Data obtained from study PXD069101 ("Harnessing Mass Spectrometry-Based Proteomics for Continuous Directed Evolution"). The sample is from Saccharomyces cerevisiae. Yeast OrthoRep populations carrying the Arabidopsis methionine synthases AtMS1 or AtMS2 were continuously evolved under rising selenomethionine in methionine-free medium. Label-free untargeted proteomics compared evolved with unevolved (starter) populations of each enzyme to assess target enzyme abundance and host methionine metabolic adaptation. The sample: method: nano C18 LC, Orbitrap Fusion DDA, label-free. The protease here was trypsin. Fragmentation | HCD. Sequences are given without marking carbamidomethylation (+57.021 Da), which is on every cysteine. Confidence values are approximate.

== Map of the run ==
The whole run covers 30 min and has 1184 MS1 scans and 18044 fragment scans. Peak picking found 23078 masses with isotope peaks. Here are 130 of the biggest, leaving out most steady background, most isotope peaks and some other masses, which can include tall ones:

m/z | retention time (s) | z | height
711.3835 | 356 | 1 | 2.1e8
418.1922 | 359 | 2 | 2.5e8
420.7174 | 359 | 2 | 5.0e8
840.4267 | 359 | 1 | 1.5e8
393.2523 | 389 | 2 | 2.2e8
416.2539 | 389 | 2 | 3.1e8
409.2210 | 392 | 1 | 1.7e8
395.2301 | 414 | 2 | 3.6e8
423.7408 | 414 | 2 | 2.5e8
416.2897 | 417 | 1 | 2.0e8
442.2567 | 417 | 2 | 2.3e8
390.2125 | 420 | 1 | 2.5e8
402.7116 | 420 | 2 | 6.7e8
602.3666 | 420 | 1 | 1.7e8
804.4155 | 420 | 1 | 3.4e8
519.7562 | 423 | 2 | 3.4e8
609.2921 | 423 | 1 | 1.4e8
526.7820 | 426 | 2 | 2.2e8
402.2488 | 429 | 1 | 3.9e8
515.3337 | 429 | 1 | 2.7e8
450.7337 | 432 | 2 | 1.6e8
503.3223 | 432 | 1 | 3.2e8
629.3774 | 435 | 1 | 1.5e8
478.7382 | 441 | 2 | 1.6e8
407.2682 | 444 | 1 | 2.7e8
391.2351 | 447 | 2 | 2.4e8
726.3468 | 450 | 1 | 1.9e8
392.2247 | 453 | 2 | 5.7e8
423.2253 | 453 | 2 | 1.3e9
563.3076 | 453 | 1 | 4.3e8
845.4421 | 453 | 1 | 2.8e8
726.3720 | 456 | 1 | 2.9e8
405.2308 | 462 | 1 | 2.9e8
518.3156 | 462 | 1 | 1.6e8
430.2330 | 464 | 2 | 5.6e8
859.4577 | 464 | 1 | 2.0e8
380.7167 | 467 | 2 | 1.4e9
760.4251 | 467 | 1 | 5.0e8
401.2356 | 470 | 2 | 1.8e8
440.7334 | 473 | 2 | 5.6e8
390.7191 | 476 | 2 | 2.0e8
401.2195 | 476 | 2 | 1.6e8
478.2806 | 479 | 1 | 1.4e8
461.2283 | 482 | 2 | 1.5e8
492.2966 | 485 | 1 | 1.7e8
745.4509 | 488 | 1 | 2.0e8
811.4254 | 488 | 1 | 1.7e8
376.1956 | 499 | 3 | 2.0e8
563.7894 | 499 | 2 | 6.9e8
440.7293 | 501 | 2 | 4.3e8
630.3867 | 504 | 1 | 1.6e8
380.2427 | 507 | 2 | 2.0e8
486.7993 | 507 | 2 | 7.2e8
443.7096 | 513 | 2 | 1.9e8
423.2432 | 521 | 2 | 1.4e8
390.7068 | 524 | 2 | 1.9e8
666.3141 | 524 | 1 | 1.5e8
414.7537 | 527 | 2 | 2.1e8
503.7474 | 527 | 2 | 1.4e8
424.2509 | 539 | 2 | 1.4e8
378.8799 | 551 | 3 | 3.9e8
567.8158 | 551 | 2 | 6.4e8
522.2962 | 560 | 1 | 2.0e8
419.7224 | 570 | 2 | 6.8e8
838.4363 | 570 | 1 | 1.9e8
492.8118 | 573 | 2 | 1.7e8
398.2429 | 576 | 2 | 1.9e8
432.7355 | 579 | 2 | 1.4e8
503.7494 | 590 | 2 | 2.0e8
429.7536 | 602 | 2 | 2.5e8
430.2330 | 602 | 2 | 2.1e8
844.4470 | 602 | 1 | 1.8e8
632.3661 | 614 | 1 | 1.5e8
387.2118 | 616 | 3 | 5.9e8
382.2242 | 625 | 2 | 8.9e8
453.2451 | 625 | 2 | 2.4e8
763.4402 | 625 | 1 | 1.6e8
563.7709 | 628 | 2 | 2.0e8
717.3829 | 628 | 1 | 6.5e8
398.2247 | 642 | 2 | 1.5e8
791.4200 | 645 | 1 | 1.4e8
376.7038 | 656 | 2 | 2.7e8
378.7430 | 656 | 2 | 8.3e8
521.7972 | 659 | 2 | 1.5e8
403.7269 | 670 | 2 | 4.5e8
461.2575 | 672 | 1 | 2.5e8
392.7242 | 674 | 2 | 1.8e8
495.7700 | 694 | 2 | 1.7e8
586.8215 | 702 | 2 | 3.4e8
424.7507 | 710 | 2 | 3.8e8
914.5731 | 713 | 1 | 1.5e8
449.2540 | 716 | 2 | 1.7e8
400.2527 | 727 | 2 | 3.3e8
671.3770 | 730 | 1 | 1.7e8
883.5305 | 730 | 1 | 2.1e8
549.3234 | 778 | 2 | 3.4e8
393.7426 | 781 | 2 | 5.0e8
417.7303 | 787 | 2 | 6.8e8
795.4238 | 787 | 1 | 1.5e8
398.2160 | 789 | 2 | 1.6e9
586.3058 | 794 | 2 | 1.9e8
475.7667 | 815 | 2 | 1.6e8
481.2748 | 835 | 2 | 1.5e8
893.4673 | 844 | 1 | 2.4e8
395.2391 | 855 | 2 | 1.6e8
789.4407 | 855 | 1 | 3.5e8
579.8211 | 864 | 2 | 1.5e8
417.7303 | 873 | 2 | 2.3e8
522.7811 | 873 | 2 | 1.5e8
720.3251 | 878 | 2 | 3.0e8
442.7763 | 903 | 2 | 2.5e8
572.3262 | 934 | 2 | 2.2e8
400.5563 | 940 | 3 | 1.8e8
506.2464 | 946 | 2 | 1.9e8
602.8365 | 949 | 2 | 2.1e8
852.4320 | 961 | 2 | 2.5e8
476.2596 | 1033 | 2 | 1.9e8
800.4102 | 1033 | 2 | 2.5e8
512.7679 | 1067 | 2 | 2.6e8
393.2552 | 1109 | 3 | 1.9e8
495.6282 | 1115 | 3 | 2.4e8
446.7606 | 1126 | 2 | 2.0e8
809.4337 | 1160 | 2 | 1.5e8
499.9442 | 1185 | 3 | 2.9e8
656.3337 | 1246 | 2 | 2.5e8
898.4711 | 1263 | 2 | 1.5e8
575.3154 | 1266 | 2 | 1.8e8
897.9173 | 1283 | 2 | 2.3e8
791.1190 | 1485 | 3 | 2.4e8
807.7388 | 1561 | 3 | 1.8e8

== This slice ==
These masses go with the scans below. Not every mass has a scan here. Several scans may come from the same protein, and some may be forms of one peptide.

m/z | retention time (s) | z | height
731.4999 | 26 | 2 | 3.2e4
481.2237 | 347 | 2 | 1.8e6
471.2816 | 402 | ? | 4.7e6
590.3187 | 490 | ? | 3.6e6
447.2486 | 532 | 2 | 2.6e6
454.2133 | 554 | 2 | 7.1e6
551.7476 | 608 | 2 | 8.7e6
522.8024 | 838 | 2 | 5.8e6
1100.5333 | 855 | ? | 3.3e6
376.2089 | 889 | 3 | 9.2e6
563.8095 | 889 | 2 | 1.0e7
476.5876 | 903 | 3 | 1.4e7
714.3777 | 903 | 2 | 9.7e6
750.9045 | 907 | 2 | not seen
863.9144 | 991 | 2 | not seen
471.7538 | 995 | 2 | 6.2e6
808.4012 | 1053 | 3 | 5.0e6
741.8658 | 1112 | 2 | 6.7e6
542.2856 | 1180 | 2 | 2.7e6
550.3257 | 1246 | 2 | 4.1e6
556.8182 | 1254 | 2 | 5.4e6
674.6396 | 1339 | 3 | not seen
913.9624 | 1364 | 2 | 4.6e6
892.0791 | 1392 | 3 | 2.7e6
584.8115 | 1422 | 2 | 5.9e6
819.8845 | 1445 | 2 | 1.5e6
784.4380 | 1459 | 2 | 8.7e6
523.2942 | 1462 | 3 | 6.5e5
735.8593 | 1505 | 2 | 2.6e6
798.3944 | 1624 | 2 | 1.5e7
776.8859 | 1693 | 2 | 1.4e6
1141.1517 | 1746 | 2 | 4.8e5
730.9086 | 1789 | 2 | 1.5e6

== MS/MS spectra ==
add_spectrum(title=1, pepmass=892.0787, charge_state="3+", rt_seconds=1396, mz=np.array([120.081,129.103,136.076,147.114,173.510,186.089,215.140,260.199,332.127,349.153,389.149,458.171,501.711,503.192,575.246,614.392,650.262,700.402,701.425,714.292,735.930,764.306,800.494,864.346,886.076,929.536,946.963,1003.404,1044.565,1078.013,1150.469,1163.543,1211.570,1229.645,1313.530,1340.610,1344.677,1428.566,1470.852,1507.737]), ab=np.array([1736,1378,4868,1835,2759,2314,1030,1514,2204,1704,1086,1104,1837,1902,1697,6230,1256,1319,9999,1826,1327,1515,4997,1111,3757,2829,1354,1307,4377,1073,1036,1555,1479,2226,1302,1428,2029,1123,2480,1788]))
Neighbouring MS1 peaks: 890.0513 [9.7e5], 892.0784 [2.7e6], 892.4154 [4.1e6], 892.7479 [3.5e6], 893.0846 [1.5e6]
Top hit: QGYGNFDTHFYDGQDEVSPSGLLK (firm)
What each peak is: imm F at 120.081; y1-H2O at 129.103; imm Y at 136.076; y1 at 147.114; b2 at 186.089; y2 at 260.199; b3-NH3 at 332.127; b3 at 349.153; b4-NH3 at 389.149; b9-H2O^2 at 501.711; b5-NH3 at 503.192; b10-H2O^2 at 575.246; y6 at 614.392; b6-NH3 at 650.262; y7 at 701.425; b12-H2O^2 at 714.292; b7-H2O at 764.306; y8 at 800.494; b15-H2O^2 at 864.346; parent-H2O^3 at 886.076; y9 at 929.536; y17^2 at 946.963; b9-NH3 at 1003.404; y10 at 1044.565; y19^2 at 1078.013; b10-NH3 at 1150.469; y21^2 at 1163.543; y12 at 1229.645; b11-NH3 at 1313.530; y13 at 1344.677; b12-NH3 at 1428.566; y14 at 1507.737

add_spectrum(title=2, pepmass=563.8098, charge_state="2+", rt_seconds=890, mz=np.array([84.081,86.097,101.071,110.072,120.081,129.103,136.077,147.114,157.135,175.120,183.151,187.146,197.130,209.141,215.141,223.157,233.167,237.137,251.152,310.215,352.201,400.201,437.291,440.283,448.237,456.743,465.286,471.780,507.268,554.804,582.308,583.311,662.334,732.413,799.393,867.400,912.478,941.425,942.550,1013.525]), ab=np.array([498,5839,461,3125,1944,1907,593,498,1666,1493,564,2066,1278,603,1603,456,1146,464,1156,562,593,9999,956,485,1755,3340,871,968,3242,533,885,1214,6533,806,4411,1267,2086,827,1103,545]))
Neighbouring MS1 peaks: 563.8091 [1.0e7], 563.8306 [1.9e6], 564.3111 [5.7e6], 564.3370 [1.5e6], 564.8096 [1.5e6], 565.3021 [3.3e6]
Top hit: ITLHVDCLR (firm)
What each peak is: imm L/I at 86.097; imm H at 110.072; y1 at 175.120; a2 at 187.146; b2-H2O at 197.130; internal HV-CO at 209.141; b2 at 215.141; internal LH-CO at 223.157; internal HV at 237.137; internal LH at 251.152; b3-H2O at 310.215; internal TLH at 352.201; y6^2 at 400.201; a4 at 437.291; y3 at 448.237; y7^2 at 456.743; b4 at 465.286; y8^2 at 507.268; parent-H2O^2 at 554.804; y5 at 662.334; y6 at 799.393; y7 at 912.478; y8 at 1013.525

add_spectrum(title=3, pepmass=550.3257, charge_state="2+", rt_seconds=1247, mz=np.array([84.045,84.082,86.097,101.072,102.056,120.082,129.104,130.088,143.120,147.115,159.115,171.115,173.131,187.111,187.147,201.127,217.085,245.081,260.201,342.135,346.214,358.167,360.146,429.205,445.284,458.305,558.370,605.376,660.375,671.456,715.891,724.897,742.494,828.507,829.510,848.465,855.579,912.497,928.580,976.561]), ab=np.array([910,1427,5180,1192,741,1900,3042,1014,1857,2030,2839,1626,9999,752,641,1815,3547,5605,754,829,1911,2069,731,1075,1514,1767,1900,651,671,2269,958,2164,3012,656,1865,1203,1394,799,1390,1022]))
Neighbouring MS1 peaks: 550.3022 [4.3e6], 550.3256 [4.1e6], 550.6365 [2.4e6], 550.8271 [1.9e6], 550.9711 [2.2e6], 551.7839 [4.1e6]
Top hit: DELALLVAQK (firm)
What each peak is: imm E-H2O at 84.045; imm K-NH3 at 84.082; imm L/I at 86.097; imm Q at 101.072; imm E at 102.056; y1-H2O at 129.104; y1-NH3 at 130.088; internal VA-CO at 143.120; y1 at 147.115; internal VA at 171.115; a2 at 217.085; b2 at 245.081; y3 at 346.214; b3 at 358.167; b4 at 429.205; y4 at 445.284; y5 at 558.370; y6 at 671.456; y7 at 742.494; y8 at 855.579
Probable second peptide in the scan: TVEETIKNEFPTLK (3+), giving b2 at 201.127; y2 at 260.201; y4 at 458.305; y5 at 605.376; y7 at 848.465; y8 at 976.561

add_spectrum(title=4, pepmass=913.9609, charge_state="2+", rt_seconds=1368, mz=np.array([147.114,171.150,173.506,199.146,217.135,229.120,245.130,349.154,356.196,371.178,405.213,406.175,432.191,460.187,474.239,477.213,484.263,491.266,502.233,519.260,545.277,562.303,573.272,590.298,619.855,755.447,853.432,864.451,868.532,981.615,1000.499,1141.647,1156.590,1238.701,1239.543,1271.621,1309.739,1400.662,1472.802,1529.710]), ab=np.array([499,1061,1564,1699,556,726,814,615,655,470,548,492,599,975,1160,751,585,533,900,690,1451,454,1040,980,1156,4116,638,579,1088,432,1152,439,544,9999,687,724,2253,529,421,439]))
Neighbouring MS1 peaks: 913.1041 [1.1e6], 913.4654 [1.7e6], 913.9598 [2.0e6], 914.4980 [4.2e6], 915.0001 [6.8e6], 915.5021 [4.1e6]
Top hit: VVVEEN(deam)GVFSNQFMVK (firm)
What each peak is: y1 at 147.114; a2 at 171.150; b2 at 199.146; y7 at 853.432; y8 at 1000.499; y10 at 1156.590; y11 at 1271.621; y12 at 1400.662; y13 at 1529.710

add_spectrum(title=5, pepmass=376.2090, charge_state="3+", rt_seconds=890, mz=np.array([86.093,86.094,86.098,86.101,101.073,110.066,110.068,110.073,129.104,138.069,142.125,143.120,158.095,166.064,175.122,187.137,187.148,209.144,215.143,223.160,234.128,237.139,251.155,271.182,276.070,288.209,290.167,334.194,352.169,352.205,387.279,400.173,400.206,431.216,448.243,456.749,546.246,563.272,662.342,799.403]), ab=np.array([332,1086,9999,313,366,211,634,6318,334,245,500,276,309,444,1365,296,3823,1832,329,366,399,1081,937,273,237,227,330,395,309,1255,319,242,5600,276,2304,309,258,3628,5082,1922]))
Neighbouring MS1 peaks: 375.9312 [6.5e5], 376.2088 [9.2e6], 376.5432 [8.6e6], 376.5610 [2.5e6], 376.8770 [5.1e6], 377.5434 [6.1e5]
The same neutral mass as scan 2, at another charge and at about the same time. The peaks in common include scan 2's b2, y1, y3, y5, y6, y6^2 and y7^2.
Top hit: ITLHVDCLR (firm)
What each peak is: imm L/I at 86.098; imm H at 110.073; y1-NH3 at 158.095; y1 at 175.122; a2 at 187.148; internal HV-CO at 209.144; b2 at 215.143; internal LH-CO at 223.160; internal HV at 237.139; internal LH at 251.155; y2-NH3 at 271.182; internal DC at 276.070; y2 at 288.209; internal TLH-H2O at 334.194; internal HVD at 352.169; internal TLH at 352.205; y6^2 at 400.206; y3-NH3 at 431.216; y3 at 448.243; y7^2 at 456.749; y4-NH3 at 546.246; y4 at 563.272; y5 at 662.342; y6 at 799.403

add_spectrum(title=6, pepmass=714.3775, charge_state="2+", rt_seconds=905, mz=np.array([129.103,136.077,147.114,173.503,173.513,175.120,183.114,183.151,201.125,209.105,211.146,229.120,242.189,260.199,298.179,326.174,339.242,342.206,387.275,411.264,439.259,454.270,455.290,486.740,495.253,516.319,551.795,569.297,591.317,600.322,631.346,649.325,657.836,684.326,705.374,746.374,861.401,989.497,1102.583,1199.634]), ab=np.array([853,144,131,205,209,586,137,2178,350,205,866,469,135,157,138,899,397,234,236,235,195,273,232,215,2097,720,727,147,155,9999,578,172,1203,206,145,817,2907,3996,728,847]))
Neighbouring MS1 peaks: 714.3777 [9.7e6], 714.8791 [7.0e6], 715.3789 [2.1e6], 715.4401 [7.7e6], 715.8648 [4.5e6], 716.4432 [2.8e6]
Top hit: LDPIKDDDELVR (firm)
What each peak is: y1 at 175.120; internal PI-CO at 183.151; a2 at 201.125; internal PI at 211.146; b2 at 229.120; internal IK at 242.189; a3 at 298.179; b3 at 326.174; internal PIK at 339.242; internal ELV at 342.206; y3 at 387.275; a4 at 411.264; b4 at 439.259; internal DPIK at 454.270; y8-NH3^2 at 486.740; y8^2 at 495.253; y4 at 516.319; y9^2 at 551.795; internal PIKDD at 569.297; y10-H2O^2 at 591.317; y10^2 at 600.322; y5 at 631.346; y11-NH3^2 at 649.325; y11^2 at 657.836; internal PIKDDD at 684.326; parent-H2O^2 at 705.374; y6 at 746.374; y7 at 861.401; y8 at 989.497; y9 at 1102.583; y10 at 1199.634

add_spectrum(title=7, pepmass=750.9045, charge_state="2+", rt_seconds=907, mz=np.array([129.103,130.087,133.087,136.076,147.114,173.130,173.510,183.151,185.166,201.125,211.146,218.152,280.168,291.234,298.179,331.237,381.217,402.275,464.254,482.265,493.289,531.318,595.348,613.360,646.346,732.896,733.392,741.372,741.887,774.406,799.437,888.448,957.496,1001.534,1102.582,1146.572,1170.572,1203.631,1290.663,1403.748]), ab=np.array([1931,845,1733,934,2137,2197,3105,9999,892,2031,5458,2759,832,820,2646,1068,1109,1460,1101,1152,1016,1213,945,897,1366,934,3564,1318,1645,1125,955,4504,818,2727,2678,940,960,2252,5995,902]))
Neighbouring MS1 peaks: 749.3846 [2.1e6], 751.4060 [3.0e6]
Top hit: PLSTTLNQDEAIAK (firm)
What each peak is: y1-H2O at 129.103; y1-NH3 at 130.087; y1 at 147.114; a2 at 183.151; y2-NH3 at 201.125; b2 at 211.146; y2 at 218.152; b3-H2O at 280.168; b3 at 298.179; y3 at 331.237; b4-H2O at 381.217; y4 at 402.275; b5-H2O at 482.265; y5 at 531.318; b6-H2O at 595.348; b6 at 613.360; y6 at 646.346; y7 at 774.406; y8 at 888.448; y9 at 1001.534; y10 at 1102.582; b11 at 1170.572; y11 at 1203.631; y12 at 1290.663; y13 at 1403.748

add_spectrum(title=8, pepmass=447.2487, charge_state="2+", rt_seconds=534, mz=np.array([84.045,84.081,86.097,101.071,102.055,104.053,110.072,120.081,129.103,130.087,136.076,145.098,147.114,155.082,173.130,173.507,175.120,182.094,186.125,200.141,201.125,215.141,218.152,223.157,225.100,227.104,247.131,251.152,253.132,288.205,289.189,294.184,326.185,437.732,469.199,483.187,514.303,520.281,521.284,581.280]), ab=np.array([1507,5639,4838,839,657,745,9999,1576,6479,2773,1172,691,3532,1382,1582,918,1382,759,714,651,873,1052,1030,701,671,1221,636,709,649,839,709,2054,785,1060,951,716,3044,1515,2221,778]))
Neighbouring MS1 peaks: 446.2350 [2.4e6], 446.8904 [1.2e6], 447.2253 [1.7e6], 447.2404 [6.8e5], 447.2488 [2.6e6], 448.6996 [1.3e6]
Top hit: ELHPELR (good)
What each peak is: imm E-H2O at 84.045; imm L/I at 86.097; a1 at 102.055; imm H at 110.072; y1 at 175.120; a2 at 215.141; y2 at 288.205; y5^2 at 326.185; y4 at 514.303

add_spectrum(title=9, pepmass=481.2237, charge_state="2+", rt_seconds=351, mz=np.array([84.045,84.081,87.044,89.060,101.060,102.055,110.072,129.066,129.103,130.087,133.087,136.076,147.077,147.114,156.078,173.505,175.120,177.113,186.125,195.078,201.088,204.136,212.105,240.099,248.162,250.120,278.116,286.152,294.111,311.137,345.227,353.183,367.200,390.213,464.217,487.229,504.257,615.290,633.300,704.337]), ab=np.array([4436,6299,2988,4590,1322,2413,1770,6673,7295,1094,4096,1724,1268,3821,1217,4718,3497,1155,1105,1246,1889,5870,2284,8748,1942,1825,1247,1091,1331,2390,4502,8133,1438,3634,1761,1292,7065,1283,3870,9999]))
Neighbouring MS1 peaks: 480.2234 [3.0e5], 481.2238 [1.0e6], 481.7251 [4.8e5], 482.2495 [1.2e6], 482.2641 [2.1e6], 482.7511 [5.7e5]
Top hit: EQAENSQR (firm)
What each peak is: imm E-H2O at 84.045; a1 at 102.055; y1 at 175.120; b2-H2O at 240.099; y2-NH3 at 286.152; b3-H2O at 311.137; y3 at 390.213; y4-NH3 at 487.229; y4 at 504.257; y5-H2O at 615.290; y5 at 633.300; y6 at 704.337

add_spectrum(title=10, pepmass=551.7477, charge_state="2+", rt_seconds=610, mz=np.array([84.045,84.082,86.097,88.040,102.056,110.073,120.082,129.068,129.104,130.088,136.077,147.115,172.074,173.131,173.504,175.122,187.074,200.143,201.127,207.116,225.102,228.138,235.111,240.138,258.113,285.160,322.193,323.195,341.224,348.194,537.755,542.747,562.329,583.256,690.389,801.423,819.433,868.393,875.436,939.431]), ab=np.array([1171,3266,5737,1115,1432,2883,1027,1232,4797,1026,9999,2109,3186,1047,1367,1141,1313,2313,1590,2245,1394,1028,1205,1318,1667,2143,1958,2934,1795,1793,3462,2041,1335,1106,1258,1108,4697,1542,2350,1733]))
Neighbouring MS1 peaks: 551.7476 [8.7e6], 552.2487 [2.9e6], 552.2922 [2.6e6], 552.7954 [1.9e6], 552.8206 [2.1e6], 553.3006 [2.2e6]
Top hit: not identified

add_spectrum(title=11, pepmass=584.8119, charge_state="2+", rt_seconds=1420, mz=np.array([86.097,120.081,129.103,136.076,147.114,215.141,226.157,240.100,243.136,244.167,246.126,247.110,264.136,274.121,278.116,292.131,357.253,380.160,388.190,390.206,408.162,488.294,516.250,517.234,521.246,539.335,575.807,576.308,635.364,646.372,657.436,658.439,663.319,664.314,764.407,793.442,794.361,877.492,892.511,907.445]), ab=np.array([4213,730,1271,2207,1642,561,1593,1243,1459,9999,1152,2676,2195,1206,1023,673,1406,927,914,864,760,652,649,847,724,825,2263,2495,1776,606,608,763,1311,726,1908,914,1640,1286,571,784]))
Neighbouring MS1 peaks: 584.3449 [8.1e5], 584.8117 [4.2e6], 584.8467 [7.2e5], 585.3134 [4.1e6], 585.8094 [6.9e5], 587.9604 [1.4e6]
Top hit: QYLEFMLPK (firm)
What each peak is: imm L/I at 86.097; imm F at 120.081; y1-H2O at 129.103; imm Y at 136.076; y1 at 147.114; internal LE-CO at 215.141; y2-H2O at 226.157; internal LE at 243.136; y2 at 244.167; a2 at 264.136; b2-H2O at 274.121; b2 at 292.131; y3 at 357.253; b3-NH3 at 388.190; internal LEF at 390.206; internal EFM at 408.162; y4 at 488.294; b4-H2O at 516.250; b4-NH3 at 517.234; internal LEFM at 521.246; parent-H2O^2 at 575.807; parent-H2O^2 M+1 at 576.308; y5 at 635.364; b5-H2O at 663.319; y6 at 764.407; b6-H2O at 794.361; y7 at 877.492; b7-H2O at 907.445

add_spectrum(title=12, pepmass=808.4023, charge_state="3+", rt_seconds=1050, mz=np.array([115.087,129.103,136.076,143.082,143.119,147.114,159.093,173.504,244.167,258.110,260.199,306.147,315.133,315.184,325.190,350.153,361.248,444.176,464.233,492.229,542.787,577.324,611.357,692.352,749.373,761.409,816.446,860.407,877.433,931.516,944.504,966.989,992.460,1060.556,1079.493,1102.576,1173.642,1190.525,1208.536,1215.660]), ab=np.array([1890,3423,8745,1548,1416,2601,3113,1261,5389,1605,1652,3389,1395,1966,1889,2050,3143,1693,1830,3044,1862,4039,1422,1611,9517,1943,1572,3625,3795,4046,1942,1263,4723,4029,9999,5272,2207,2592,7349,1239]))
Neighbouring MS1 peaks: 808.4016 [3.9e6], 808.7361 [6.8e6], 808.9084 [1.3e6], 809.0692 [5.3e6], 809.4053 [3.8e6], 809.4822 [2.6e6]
Top hit: AAYWKPVQTGIESDQGDSETLK (firm)
What each peak is: a2 at 115.087; y1-H2O at 129.103; imm Y at 136.076; b2 at 143.082; y1 at 147.114; imm W at 159.093; y2 at 260.199; b3 at 306.147; internal WK at 315.184; internal PVQ at 325.190; internal YW at 350.153; y3 at 361.248; a4 at 464.233; b4 at 492.229; b10-H2O^2 at 542.787; y5 at 577.324; y6 at 692.352; y7 at 749.373; b7 at 816.446; y8-NH3 at 860.407; y8 at 877.433; b8 at 944.504; y9 at 992.460; y10 at 1079.493; b10 at 1102.576; y11-H2O at 1190.525; y11 at 1208.536; b11 at 1215.660

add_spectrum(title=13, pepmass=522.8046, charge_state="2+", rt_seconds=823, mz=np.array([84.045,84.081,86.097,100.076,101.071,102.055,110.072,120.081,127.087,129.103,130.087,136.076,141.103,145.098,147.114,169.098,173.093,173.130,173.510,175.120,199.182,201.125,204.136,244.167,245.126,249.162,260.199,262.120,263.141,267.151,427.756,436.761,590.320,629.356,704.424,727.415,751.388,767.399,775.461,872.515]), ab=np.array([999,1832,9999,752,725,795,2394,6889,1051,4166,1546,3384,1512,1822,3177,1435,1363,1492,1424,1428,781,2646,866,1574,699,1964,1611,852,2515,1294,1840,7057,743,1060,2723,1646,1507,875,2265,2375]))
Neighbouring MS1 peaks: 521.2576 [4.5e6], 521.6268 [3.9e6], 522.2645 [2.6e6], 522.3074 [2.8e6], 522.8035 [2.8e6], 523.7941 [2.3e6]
Top hit: ATPATLTELK (firm)
What each peak is: imm E-H2O at 84.045; imm K-NH3 at 84.081; imm L/I at 86.097; imm E at 102.055; y1-H2O at 129.103; y1-NH3 at 130.087; internal PA-CO at 141.103; a2 at 145.098; y1 at 147.114; internal PA at 169.098; b2 at 173.093; y2 at 260.199; y8-H2O^2 at 427.756; y8^2 at 436.761; y6 at 704.424; b8-H2O at 767.399; y7 at 775.461; y8 at 872.515

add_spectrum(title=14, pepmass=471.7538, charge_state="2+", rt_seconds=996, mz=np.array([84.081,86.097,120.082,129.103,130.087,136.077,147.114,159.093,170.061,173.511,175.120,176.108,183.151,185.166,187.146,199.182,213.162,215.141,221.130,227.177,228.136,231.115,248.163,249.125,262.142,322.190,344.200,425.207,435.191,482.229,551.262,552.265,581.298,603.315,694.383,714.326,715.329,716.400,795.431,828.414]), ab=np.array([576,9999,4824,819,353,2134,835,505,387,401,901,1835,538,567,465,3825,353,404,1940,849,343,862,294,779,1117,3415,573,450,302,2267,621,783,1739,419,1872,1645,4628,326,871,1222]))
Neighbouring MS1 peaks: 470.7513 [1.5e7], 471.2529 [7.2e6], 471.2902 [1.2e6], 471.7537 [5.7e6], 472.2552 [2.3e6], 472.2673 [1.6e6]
Top hit: FTLVGYDK (firm)
What each peak is: imm K-NH3 at 84.081; imm L/I at 86.097; imm F at 120.082; y1-H2O at 129.103; y1-NH3 at 130.087; imm Y at 136.077; y1 at 147.114; internal LV-CO at 185.166; internal TL-CO at 187.146; internal LV at 213.162; internal TL at 215.141; a2 at 221.130; b2-H2O at 231.115; b2 at 249.125; y2 at 262.142; b3-H2O at 344.200; y3 at 425.207; internal VGYD at 435.191; y4 at 482.229; y5 at 581.298; y6 at 694.383; y7 at 795.431

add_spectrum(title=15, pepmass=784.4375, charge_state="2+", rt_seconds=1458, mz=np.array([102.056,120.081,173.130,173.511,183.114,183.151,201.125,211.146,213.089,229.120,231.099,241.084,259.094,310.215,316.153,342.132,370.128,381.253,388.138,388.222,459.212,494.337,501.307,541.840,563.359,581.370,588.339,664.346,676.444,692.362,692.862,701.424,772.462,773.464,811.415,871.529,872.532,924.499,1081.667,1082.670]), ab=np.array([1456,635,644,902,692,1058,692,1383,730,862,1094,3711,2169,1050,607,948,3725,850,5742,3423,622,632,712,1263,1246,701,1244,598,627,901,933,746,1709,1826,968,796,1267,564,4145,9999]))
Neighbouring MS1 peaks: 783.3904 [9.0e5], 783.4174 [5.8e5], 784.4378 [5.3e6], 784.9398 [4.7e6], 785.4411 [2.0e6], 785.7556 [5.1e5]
Top hit: EEEVPLVALSLPSGK (firm)
What each peak is: a1 at 102.056; internal LS-CO at 173.130; internal LS-H2O at 183.114; internal PL-CO at 183.151; internal LS at 201.125; internal PL at 211.146; internal EV at 229.120; a2 at 231.099; b2-H2O at 241.084; b2 at 259.094; internal VPL at 310.215; b3-H2O at 370.128; internal PLVA at 381.253; b3 at 388.138; y4 at 388.222; internal PLVAL at 494.337; y5 at 501.307; internal PLVALS at 581.370; y6 at 588.339; y7 at 701.424; y8 at 772.462; y9 at 871.529; y11 at 1081.667

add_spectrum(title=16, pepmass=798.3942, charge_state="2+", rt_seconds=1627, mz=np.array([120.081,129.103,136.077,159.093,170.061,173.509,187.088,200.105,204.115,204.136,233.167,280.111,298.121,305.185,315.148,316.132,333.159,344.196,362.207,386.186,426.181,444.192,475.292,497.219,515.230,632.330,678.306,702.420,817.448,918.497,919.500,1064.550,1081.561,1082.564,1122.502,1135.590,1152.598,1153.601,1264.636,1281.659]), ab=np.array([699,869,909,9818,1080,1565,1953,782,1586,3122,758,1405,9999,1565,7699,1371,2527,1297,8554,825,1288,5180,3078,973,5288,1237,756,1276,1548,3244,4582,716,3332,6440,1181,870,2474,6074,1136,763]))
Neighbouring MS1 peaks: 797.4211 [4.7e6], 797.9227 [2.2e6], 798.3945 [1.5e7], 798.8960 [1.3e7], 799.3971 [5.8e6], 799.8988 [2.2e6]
Top hit: (ac)-SWQAYTDNLIGTGK (firm)
What each peak is: y1-H2O at 129.103; imm Y at 136.077; imm W at 159.093; internal QA at 200.105; y2 at 204.136; b2-H2O at 298.121; y3 at 305.185; internal WQ at 315.148; b2 at 316.132; y4-H2O at 344.196; y4 at 362.207; internal WQA at 386.186; b3-H2O at 426.181; b3 at 444.192; y5 at 475.292; b4-H2O at 497.219; b4 at 515.230; y7 at 702.420; y8 at 817.448; y9 at 918.497; y10 at 1081.561; y11 at 1152.598

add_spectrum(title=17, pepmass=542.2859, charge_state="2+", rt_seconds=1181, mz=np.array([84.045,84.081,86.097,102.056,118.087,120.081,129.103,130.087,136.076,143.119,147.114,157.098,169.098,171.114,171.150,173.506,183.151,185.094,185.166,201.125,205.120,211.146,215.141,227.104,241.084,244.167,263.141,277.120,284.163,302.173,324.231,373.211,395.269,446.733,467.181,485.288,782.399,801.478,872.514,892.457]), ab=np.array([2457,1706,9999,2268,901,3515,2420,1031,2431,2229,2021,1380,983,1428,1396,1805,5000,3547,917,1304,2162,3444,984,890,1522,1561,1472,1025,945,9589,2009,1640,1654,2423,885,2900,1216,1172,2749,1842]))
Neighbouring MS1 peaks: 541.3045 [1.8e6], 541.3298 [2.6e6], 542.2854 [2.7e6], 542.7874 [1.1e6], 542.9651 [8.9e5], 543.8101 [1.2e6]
Top hit: EEEPILAPSV (good)
What each peak is: imm E-H2O at 84.045; imm L/I at 86.097; a1 at 102.056; y1 at 118.087; y2 at 205.120; b2-H2O at 241.084; y3-H2O at 284.163; y3 at 302.173; internal PIL at 324.231; y4 at 373.211; internal PILA at 395.269; b4-H2O at 467.181; b7 at 782.399

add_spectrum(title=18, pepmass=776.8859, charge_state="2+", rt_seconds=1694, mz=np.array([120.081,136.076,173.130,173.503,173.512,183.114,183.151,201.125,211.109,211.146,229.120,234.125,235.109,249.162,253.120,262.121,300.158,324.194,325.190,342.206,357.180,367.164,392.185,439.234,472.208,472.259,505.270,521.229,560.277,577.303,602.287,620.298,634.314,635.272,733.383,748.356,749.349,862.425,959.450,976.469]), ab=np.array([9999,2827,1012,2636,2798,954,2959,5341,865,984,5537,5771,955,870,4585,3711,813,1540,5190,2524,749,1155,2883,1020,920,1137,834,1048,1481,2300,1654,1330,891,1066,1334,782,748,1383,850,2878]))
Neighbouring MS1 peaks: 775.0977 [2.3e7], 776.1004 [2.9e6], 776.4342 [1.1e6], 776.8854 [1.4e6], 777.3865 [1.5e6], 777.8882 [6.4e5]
Top hit: EVLYDLENPINFS (firm)
What each peak is: imm F at 120.081; imm Y at 136.076; internal PI-CO at 183.151; a2 at 201.125; b2-H2O at 211.109; internal PI at 211.146; b2 at 229.120; internal NF-CO at 234.125; y2-H2O at 235.109; y2 at 253.120; internal NF at 262.121; b3-H2O at 324.194; internal NPI at 325.190; b3 at 342.206; internal LEN at 357.180; y3 at 367.164; internal LYD at 392.185; internal NPIN at 439.234; internal DLEN at 472.208; internal PINF at 472.259; b4 at 505.270; internal YDLE at 521.229; y5-NH3 at 560.277; y5 at 577.303; b5-H2O at 602.287; b5 at 620.298; b6 at 733.383; b7 at 862.425; b8-NH3 at 959.450; b8 at 976.469

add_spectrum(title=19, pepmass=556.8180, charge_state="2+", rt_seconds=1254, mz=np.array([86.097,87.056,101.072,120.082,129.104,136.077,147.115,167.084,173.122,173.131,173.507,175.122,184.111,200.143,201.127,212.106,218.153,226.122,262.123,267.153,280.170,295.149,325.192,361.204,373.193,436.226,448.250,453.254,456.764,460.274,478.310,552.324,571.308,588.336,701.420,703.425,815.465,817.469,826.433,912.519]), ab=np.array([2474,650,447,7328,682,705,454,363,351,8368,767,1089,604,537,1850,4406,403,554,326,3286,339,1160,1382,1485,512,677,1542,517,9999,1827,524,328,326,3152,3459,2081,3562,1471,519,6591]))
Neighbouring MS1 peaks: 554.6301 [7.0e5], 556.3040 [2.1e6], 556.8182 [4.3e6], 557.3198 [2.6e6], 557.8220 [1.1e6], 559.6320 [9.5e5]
Top hit: SLPNIQVWR (firm)
What each peak is: imm L/I at 86.097; imm N at 87.056; imm Q at 101.072; a2 at 173.131; y1 at 175.122; internal PN-CO at 184.111; b2 at 201.127; internal PN at 212.106; b3-H2O at 280.170; internal LPN at 325.192; y2 at 361.204; y7-NH3^2 at 448.250; internal PNIQ at 453.254; y7^2 at 456.764; y3 at 460.274; internal PNIQV at 552.324; y4-NH3 at 571.308; y4 at 588.336; y5 at 701.420; y6 at 815.465; y7 at 912.519

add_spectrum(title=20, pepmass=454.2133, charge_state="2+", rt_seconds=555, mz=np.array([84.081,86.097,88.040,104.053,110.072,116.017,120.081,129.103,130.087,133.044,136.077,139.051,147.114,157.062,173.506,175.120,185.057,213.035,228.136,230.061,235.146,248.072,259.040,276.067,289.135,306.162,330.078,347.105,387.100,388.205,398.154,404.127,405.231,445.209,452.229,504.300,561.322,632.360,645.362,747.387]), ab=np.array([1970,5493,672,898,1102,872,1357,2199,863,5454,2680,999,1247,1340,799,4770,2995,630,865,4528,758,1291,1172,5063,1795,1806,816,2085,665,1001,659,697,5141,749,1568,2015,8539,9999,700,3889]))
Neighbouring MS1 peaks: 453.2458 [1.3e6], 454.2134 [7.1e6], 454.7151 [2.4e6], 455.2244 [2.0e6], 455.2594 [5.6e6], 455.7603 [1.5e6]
Top hit: CDAGVVMR (firm)
What each peak is: imm D at 88.040; imm M at 104.053; a1 at 133.044; y1 at 175.120; internal AGV at 228.136; a2 at 248.072; b2 at 276.067; y2-NH3 at 289.135; y2 at 306.162; b3 at 347.105; y3-NH3 at 388.205; b4 at 404.127; y3 at 405.231; parent-H2O^2 at 445.209; y4 at 504.300; y5 at 561.322; y6 at 632.360; y7 at 747.387

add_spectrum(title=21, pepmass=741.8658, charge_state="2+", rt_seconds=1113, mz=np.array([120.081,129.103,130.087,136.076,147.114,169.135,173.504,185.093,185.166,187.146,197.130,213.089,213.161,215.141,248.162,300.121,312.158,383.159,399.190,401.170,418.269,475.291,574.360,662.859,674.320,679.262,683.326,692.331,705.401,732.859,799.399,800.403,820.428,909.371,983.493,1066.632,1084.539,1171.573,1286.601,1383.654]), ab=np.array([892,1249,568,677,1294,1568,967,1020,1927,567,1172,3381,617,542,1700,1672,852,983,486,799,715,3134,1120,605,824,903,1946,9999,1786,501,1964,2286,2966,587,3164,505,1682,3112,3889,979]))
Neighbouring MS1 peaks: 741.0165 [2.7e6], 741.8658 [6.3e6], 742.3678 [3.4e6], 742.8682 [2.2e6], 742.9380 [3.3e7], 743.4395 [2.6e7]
Top hit: VPDSTYDMVGGLTK (firm)
What each peak is: y1-H2O at 129.103; y1-NH3 at 130.087; imm Y at 136.076; y1 at 147.114; a2 at 169.135; internal PD-CO at 185.093; internal LT-CO at 187.146; b2 at 197.130; internal PD at 213.089; internal LT at 215.141; y2 at 248.162; internal PDS at 300.121; b3 at 312.158; b4 at 399.190; internal PDST at 401.170; y4 at 418.269; y5 at 475.291; y6 at 574.360; internal PDSTYD at 679.262; y13-H2O^2 at 683.326; y13^2 at 692.331; y7 at 705.401; parent-H2O^2 at 732.859; y8 at 820.428; b8 at 909.371; y9 at 983.493; y10 at 1084.539; y11 at 1171.573; y12 at 1286.601; y13 at 1383.654

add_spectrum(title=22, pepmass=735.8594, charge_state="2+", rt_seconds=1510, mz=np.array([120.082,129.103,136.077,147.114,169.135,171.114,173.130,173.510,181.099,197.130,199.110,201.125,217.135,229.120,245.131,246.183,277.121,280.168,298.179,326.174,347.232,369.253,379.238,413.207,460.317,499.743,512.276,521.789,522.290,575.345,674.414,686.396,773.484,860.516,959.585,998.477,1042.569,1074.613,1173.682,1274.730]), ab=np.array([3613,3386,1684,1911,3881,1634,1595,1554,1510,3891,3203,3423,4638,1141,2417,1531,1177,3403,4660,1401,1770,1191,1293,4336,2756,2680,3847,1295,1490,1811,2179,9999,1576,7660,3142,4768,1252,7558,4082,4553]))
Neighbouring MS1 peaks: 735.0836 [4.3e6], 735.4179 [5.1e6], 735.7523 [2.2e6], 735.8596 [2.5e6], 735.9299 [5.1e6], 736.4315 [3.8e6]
Top hit: DLPFPLENQHNF (tentative)
What each peak is: imm F at 120.082; a2 at 201.125; b2 at 229.120; a3 at 298.179; b3 at 326.174; y8^2 at 499.743; y8 at 998.477

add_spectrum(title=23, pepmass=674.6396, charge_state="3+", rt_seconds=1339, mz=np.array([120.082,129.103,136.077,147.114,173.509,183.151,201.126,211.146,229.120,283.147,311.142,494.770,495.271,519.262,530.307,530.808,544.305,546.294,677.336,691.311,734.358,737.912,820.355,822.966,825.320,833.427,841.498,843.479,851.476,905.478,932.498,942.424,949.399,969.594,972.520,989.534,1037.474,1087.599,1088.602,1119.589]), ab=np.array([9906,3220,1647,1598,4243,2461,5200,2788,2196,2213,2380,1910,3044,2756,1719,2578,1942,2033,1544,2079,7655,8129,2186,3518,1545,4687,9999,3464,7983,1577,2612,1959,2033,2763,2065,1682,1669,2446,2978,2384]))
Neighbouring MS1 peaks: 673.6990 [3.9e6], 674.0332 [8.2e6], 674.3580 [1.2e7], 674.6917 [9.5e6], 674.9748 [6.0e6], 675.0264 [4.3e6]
Top hit: MGADHYIATLEEGDWGEK (good)
What each peak is: y1-H2O at 129.103; imm Y at 136.077; y1 at 147.114; y4 at 519.262; y6 at 691.311; y7 at 820.355; b9-H2O at 942.424; y8 at 949.399

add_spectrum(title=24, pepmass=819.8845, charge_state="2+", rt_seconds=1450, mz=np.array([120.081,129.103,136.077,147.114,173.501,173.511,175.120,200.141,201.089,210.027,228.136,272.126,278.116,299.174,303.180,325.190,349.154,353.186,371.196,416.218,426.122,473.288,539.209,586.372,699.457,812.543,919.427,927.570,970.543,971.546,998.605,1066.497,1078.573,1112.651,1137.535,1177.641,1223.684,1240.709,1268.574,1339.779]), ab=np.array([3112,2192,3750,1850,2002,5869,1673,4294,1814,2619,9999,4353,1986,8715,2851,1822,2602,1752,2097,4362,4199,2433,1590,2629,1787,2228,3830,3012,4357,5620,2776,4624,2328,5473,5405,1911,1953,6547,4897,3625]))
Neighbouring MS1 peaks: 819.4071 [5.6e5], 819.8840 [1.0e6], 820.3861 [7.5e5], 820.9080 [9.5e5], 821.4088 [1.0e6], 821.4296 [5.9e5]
Top hit: EAAVMAFGSIMDGPDK (firm)
What each peak is: imm F at 120.081; y1-H2O at 129.103; y1 at 147.114; b2 at 201.089; b3 at 272.126; b4-H2O at 353.186; b4 at 371.196; y4 at 416.218; y9 at 919.427; y10 at 1066.497; y11 at 1137.535; y12 at 1268.574

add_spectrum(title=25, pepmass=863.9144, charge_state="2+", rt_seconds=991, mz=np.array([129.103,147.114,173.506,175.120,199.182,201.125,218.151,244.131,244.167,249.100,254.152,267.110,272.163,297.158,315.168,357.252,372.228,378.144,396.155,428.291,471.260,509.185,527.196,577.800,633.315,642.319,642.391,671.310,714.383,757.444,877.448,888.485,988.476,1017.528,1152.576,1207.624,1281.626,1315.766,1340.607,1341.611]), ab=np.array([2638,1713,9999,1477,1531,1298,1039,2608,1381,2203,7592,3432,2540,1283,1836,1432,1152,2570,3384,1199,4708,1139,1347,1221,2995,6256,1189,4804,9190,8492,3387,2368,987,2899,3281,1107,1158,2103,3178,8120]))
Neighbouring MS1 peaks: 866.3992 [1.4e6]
Top hit: VTNMEFQYPGTSKPQ (firm)
What each peak is: b2 at 201.125; y2 at 244.131; b3-H2O at 297.158; b3 at 315.168; y3 at 372.228; internal PGTSK at 471.260; y7 at 714.383; y8 at 877.448; y9-NH3 at 988.476; y10 at 1152.576; y11 at 1281.626

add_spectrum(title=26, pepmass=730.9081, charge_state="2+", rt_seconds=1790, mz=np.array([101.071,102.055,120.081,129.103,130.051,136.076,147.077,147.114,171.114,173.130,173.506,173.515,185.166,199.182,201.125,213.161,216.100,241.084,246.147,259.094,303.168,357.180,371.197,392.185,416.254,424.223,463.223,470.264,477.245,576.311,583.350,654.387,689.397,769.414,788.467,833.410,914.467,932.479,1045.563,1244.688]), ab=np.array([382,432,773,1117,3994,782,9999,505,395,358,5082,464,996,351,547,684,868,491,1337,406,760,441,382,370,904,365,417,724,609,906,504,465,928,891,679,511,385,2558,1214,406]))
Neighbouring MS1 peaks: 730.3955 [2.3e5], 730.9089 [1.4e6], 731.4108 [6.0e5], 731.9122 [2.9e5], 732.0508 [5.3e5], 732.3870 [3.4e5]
Top hit: IVEQLADYLIGVQ (firm)
What each peak is: imm Q at 101.071; imm E at 102.055; y1-NH3 at 130.051; imm Y at 136.076; y1 at 147.077; internal IG at 171.114; a2 at 185.166; b2 at 213.161; y2 at 246.147; y3 at 303.168; internal VEQ at 357.180; internal EQL at 371.197; internal DYL at 392.185; y4 at 416.254; internal LADY at 463.223; b4 at 470.264; b5 at 583.350; b6 at 654.387; b7 at 769.414; b8-H2O at 914.467; b8 at 932.479; b9 at 1045.563

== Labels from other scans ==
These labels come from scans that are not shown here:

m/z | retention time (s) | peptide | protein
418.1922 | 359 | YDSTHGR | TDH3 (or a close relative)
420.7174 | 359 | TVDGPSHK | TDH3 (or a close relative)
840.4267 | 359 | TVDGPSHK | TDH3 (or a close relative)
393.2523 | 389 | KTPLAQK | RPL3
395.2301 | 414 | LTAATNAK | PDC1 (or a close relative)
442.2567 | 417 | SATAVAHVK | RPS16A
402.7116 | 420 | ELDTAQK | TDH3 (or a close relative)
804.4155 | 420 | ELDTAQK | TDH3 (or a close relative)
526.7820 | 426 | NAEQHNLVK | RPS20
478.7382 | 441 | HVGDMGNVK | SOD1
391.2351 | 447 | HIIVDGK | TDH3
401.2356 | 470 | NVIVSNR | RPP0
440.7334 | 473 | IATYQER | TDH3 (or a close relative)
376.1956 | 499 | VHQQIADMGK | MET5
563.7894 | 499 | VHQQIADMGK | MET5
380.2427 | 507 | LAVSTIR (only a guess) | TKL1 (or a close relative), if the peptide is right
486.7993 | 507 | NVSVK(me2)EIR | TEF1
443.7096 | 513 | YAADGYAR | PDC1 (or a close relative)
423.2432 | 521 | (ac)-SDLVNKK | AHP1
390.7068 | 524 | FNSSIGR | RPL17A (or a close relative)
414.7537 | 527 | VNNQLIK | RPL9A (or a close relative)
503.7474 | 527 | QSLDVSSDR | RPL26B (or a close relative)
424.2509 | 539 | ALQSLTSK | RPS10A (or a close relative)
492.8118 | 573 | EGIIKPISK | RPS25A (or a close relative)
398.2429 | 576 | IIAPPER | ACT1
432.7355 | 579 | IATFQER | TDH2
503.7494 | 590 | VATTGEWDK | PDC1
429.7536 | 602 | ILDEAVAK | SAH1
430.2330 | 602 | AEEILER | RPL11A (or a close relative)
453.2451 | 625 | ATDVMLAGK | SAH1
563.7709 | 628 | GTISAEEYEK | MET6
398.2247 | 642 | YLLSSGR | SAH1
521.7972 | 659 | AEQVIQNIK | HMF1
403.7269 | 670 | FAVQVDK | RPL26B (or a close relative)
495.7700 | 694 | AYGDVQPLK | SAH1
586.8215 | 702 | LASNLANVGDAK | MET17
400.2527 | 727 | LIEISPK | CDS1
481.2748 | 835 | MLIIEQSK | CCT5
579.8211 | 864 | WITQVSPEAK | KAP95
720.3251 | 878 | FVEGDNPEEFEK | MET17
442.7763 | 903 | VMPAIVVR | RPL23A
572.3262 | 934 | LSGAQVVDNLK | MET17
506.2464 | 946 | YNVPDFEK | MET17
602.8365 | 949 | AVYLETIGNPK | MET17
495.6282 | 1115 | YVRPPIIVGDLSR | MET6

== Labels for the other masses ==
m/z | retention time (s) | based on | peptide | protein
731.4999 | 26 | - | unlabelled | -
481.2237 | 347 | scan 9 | EQAENSQR | JLP1
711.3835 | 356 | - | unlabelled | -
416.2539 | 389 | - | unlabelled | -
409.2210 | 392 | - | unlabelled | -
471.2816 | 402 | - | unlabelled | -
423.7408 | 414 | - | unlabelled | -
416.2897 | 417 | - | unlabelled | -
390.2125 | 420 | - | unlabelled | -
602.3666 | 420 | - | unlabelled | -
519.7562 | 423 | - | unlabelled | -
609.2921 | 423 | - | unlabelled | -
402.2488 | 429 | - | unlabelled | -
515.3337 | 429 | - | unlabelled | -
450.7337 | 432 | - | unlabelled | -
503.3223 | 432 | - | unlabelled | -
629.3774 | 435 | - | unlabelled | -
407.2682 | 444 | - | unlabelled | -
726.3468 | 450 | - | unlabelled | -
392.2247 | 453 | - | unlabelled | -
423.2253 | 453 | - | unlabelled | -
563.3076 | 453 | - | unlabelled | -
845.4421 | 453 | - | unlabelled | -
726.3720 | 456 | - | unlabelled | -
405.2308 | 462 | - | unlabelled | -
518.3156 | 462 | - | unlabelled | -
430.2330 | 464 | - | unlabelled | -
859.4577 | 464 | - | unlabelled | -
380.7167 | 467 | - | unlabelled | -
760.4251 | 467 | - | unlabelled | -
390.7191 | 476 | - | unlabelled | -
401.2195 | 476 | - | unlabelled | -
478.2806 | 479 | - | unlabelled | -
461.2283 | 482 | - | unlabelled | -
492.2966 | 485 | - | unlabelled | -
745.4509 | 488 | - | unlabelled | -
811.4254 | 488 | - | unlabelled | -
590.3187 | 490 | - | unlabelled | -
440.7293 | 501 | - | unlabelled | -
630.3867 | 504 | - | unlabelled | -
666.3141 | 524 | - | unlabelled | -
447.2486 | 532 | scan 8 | ELHPELR | ERG9
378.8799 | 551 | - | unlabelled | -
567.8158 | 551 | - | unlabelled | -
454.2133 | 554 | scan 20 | CDAGVVMR | DLD3
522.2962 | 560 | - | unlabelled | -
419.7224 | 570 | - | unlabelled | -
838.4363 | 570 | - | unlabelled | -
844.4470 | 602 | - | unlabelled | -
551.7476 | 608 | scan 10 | unlabelled | -
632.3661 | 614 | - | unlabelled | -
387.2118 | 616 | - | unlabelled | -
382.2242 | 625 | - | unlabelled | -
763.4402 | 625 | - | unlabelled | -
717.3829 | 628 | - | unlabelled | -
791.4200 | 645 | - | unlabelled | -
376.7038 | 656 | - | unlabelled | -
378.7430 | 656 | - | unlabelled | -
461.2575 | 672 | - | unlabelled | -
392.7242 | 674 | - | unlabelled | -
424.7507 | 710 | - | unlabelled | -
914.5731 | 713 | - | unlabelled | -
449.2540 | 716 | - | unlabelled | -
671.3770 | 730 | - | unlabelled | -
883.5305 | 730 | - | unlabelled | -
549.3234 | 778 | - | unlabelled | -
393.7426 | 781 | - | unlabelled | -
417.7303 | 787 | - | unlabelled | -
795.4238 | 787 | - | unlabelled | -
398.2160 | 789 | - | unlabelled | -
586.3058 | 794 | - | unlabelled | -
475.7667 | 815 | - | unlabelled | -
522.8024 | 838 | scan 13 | ATPATLTELK | SRB2
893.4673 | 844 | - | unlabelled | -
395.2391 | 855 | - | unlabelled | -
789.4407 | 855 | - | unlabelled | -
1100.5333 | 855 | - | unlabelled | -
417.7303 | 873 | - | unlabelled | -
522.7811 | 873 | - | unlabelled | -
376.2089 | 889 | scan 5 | ITLHVDCLR | HIS3
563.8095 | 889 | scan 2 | ITLHVDCLR | HIS3
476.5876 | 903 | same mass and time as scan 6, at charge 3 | LDPIKDDDELVR | MET13
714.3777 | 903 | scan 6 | LDPIKDDDELVR | MET13
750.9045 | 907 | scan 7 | PLSTTLNQDEAIAK | SSE1
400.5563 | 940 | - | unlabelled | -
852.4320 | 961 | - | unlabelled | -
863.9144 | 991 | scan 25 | VTNMEFQYPGTSKPQ | YEF3
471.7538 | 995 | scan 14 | FTLVGYDK | ADH6
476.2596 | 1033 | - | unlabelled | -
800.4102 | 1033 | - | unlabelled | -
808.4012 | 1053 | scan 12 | AAYWKPVQTGIESDQGDSETLK | BIO4
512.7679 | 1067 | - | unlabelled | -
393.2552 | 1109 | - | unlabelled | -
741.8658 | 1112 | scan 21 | VPDSTYDMVGGLTK | RPT6
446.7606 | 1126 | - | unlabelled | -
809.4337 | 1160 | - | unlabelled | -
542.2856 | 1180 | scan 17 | EEEPILAPSV | RPS3
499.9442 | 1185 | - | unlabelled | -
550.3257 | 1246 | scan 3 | DELALLVAQK | JLP1
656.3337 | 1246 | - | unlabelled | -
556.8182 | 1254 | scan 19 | SLPNIQVWR | TKL1
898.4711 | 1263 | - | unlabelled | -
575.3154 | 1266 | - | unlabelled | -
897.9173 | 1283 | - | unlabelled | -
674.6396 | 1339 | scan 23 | MGADHYIATLEEGDWGEK | ADH6
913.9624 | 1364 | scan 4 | VVVEEN(deam)GVFSNQFMVK | HIS4
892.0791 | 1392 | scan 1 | QGYGNFDTHFYDGQDEVSPSGLLK | JLP1
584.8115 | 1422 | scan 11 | QYLEFMLPK | MET13
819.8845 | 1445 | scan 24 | EAAVMAFGSIMDGPDK | KAP95
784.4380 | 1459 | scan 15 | EEEVPLVALSLPSGK | HIS4
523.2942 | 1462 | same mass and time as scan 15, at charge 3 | EEEVPLVALSLPSGK | HIS4
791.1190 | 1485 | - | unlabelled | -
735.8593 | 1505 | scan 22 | DLPFPLENQHNF (only a guess) | DLD3, if the peptide is right
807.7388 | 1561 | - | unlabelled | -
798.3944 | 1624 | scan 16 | (ac)-SWQAYTDNLIGTGK | PFY1
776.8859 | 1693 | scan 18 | EVLYDLENPINFS | SHM2
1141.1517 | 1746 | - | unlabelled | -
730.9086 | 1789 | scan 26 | IVEQLADYLIGVQ | PFY1

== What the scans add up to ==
- Scans 1, 3 and 9: 3 peptides of Alpha-ketoglutarate-dependent sulfonate dioxygenase (JLP1, Q12358). These scans cover residues 35-58, 140-149 and 276-283 of its 412 residues.
- Scans 4 and 15: 2 peptides of Histidine biosynthesis trifunctional protein (HIS4, P00815). These scans cover residues 46-60 and 101-116 of its 799 residues.
- Scans 6 and 11: 2 peptides of Methylenetetrahydrofolate reductase 2 (MET13, P53128). These scans cover residues 245-256 and 470-478 of its 600 residues.
- Scans 14 and 23: 2 peptides of NADP-dependent alcohol dehydrogenase 6 (ADH6, Q04894). These scans cover residues 222-239 and 349-356 of its 360 residues.
- Scans 16 and 26: 2 peptides of Profilin (PFY1, P07274). These scans cover residues 2-15 and 113-125 of its 126 residues.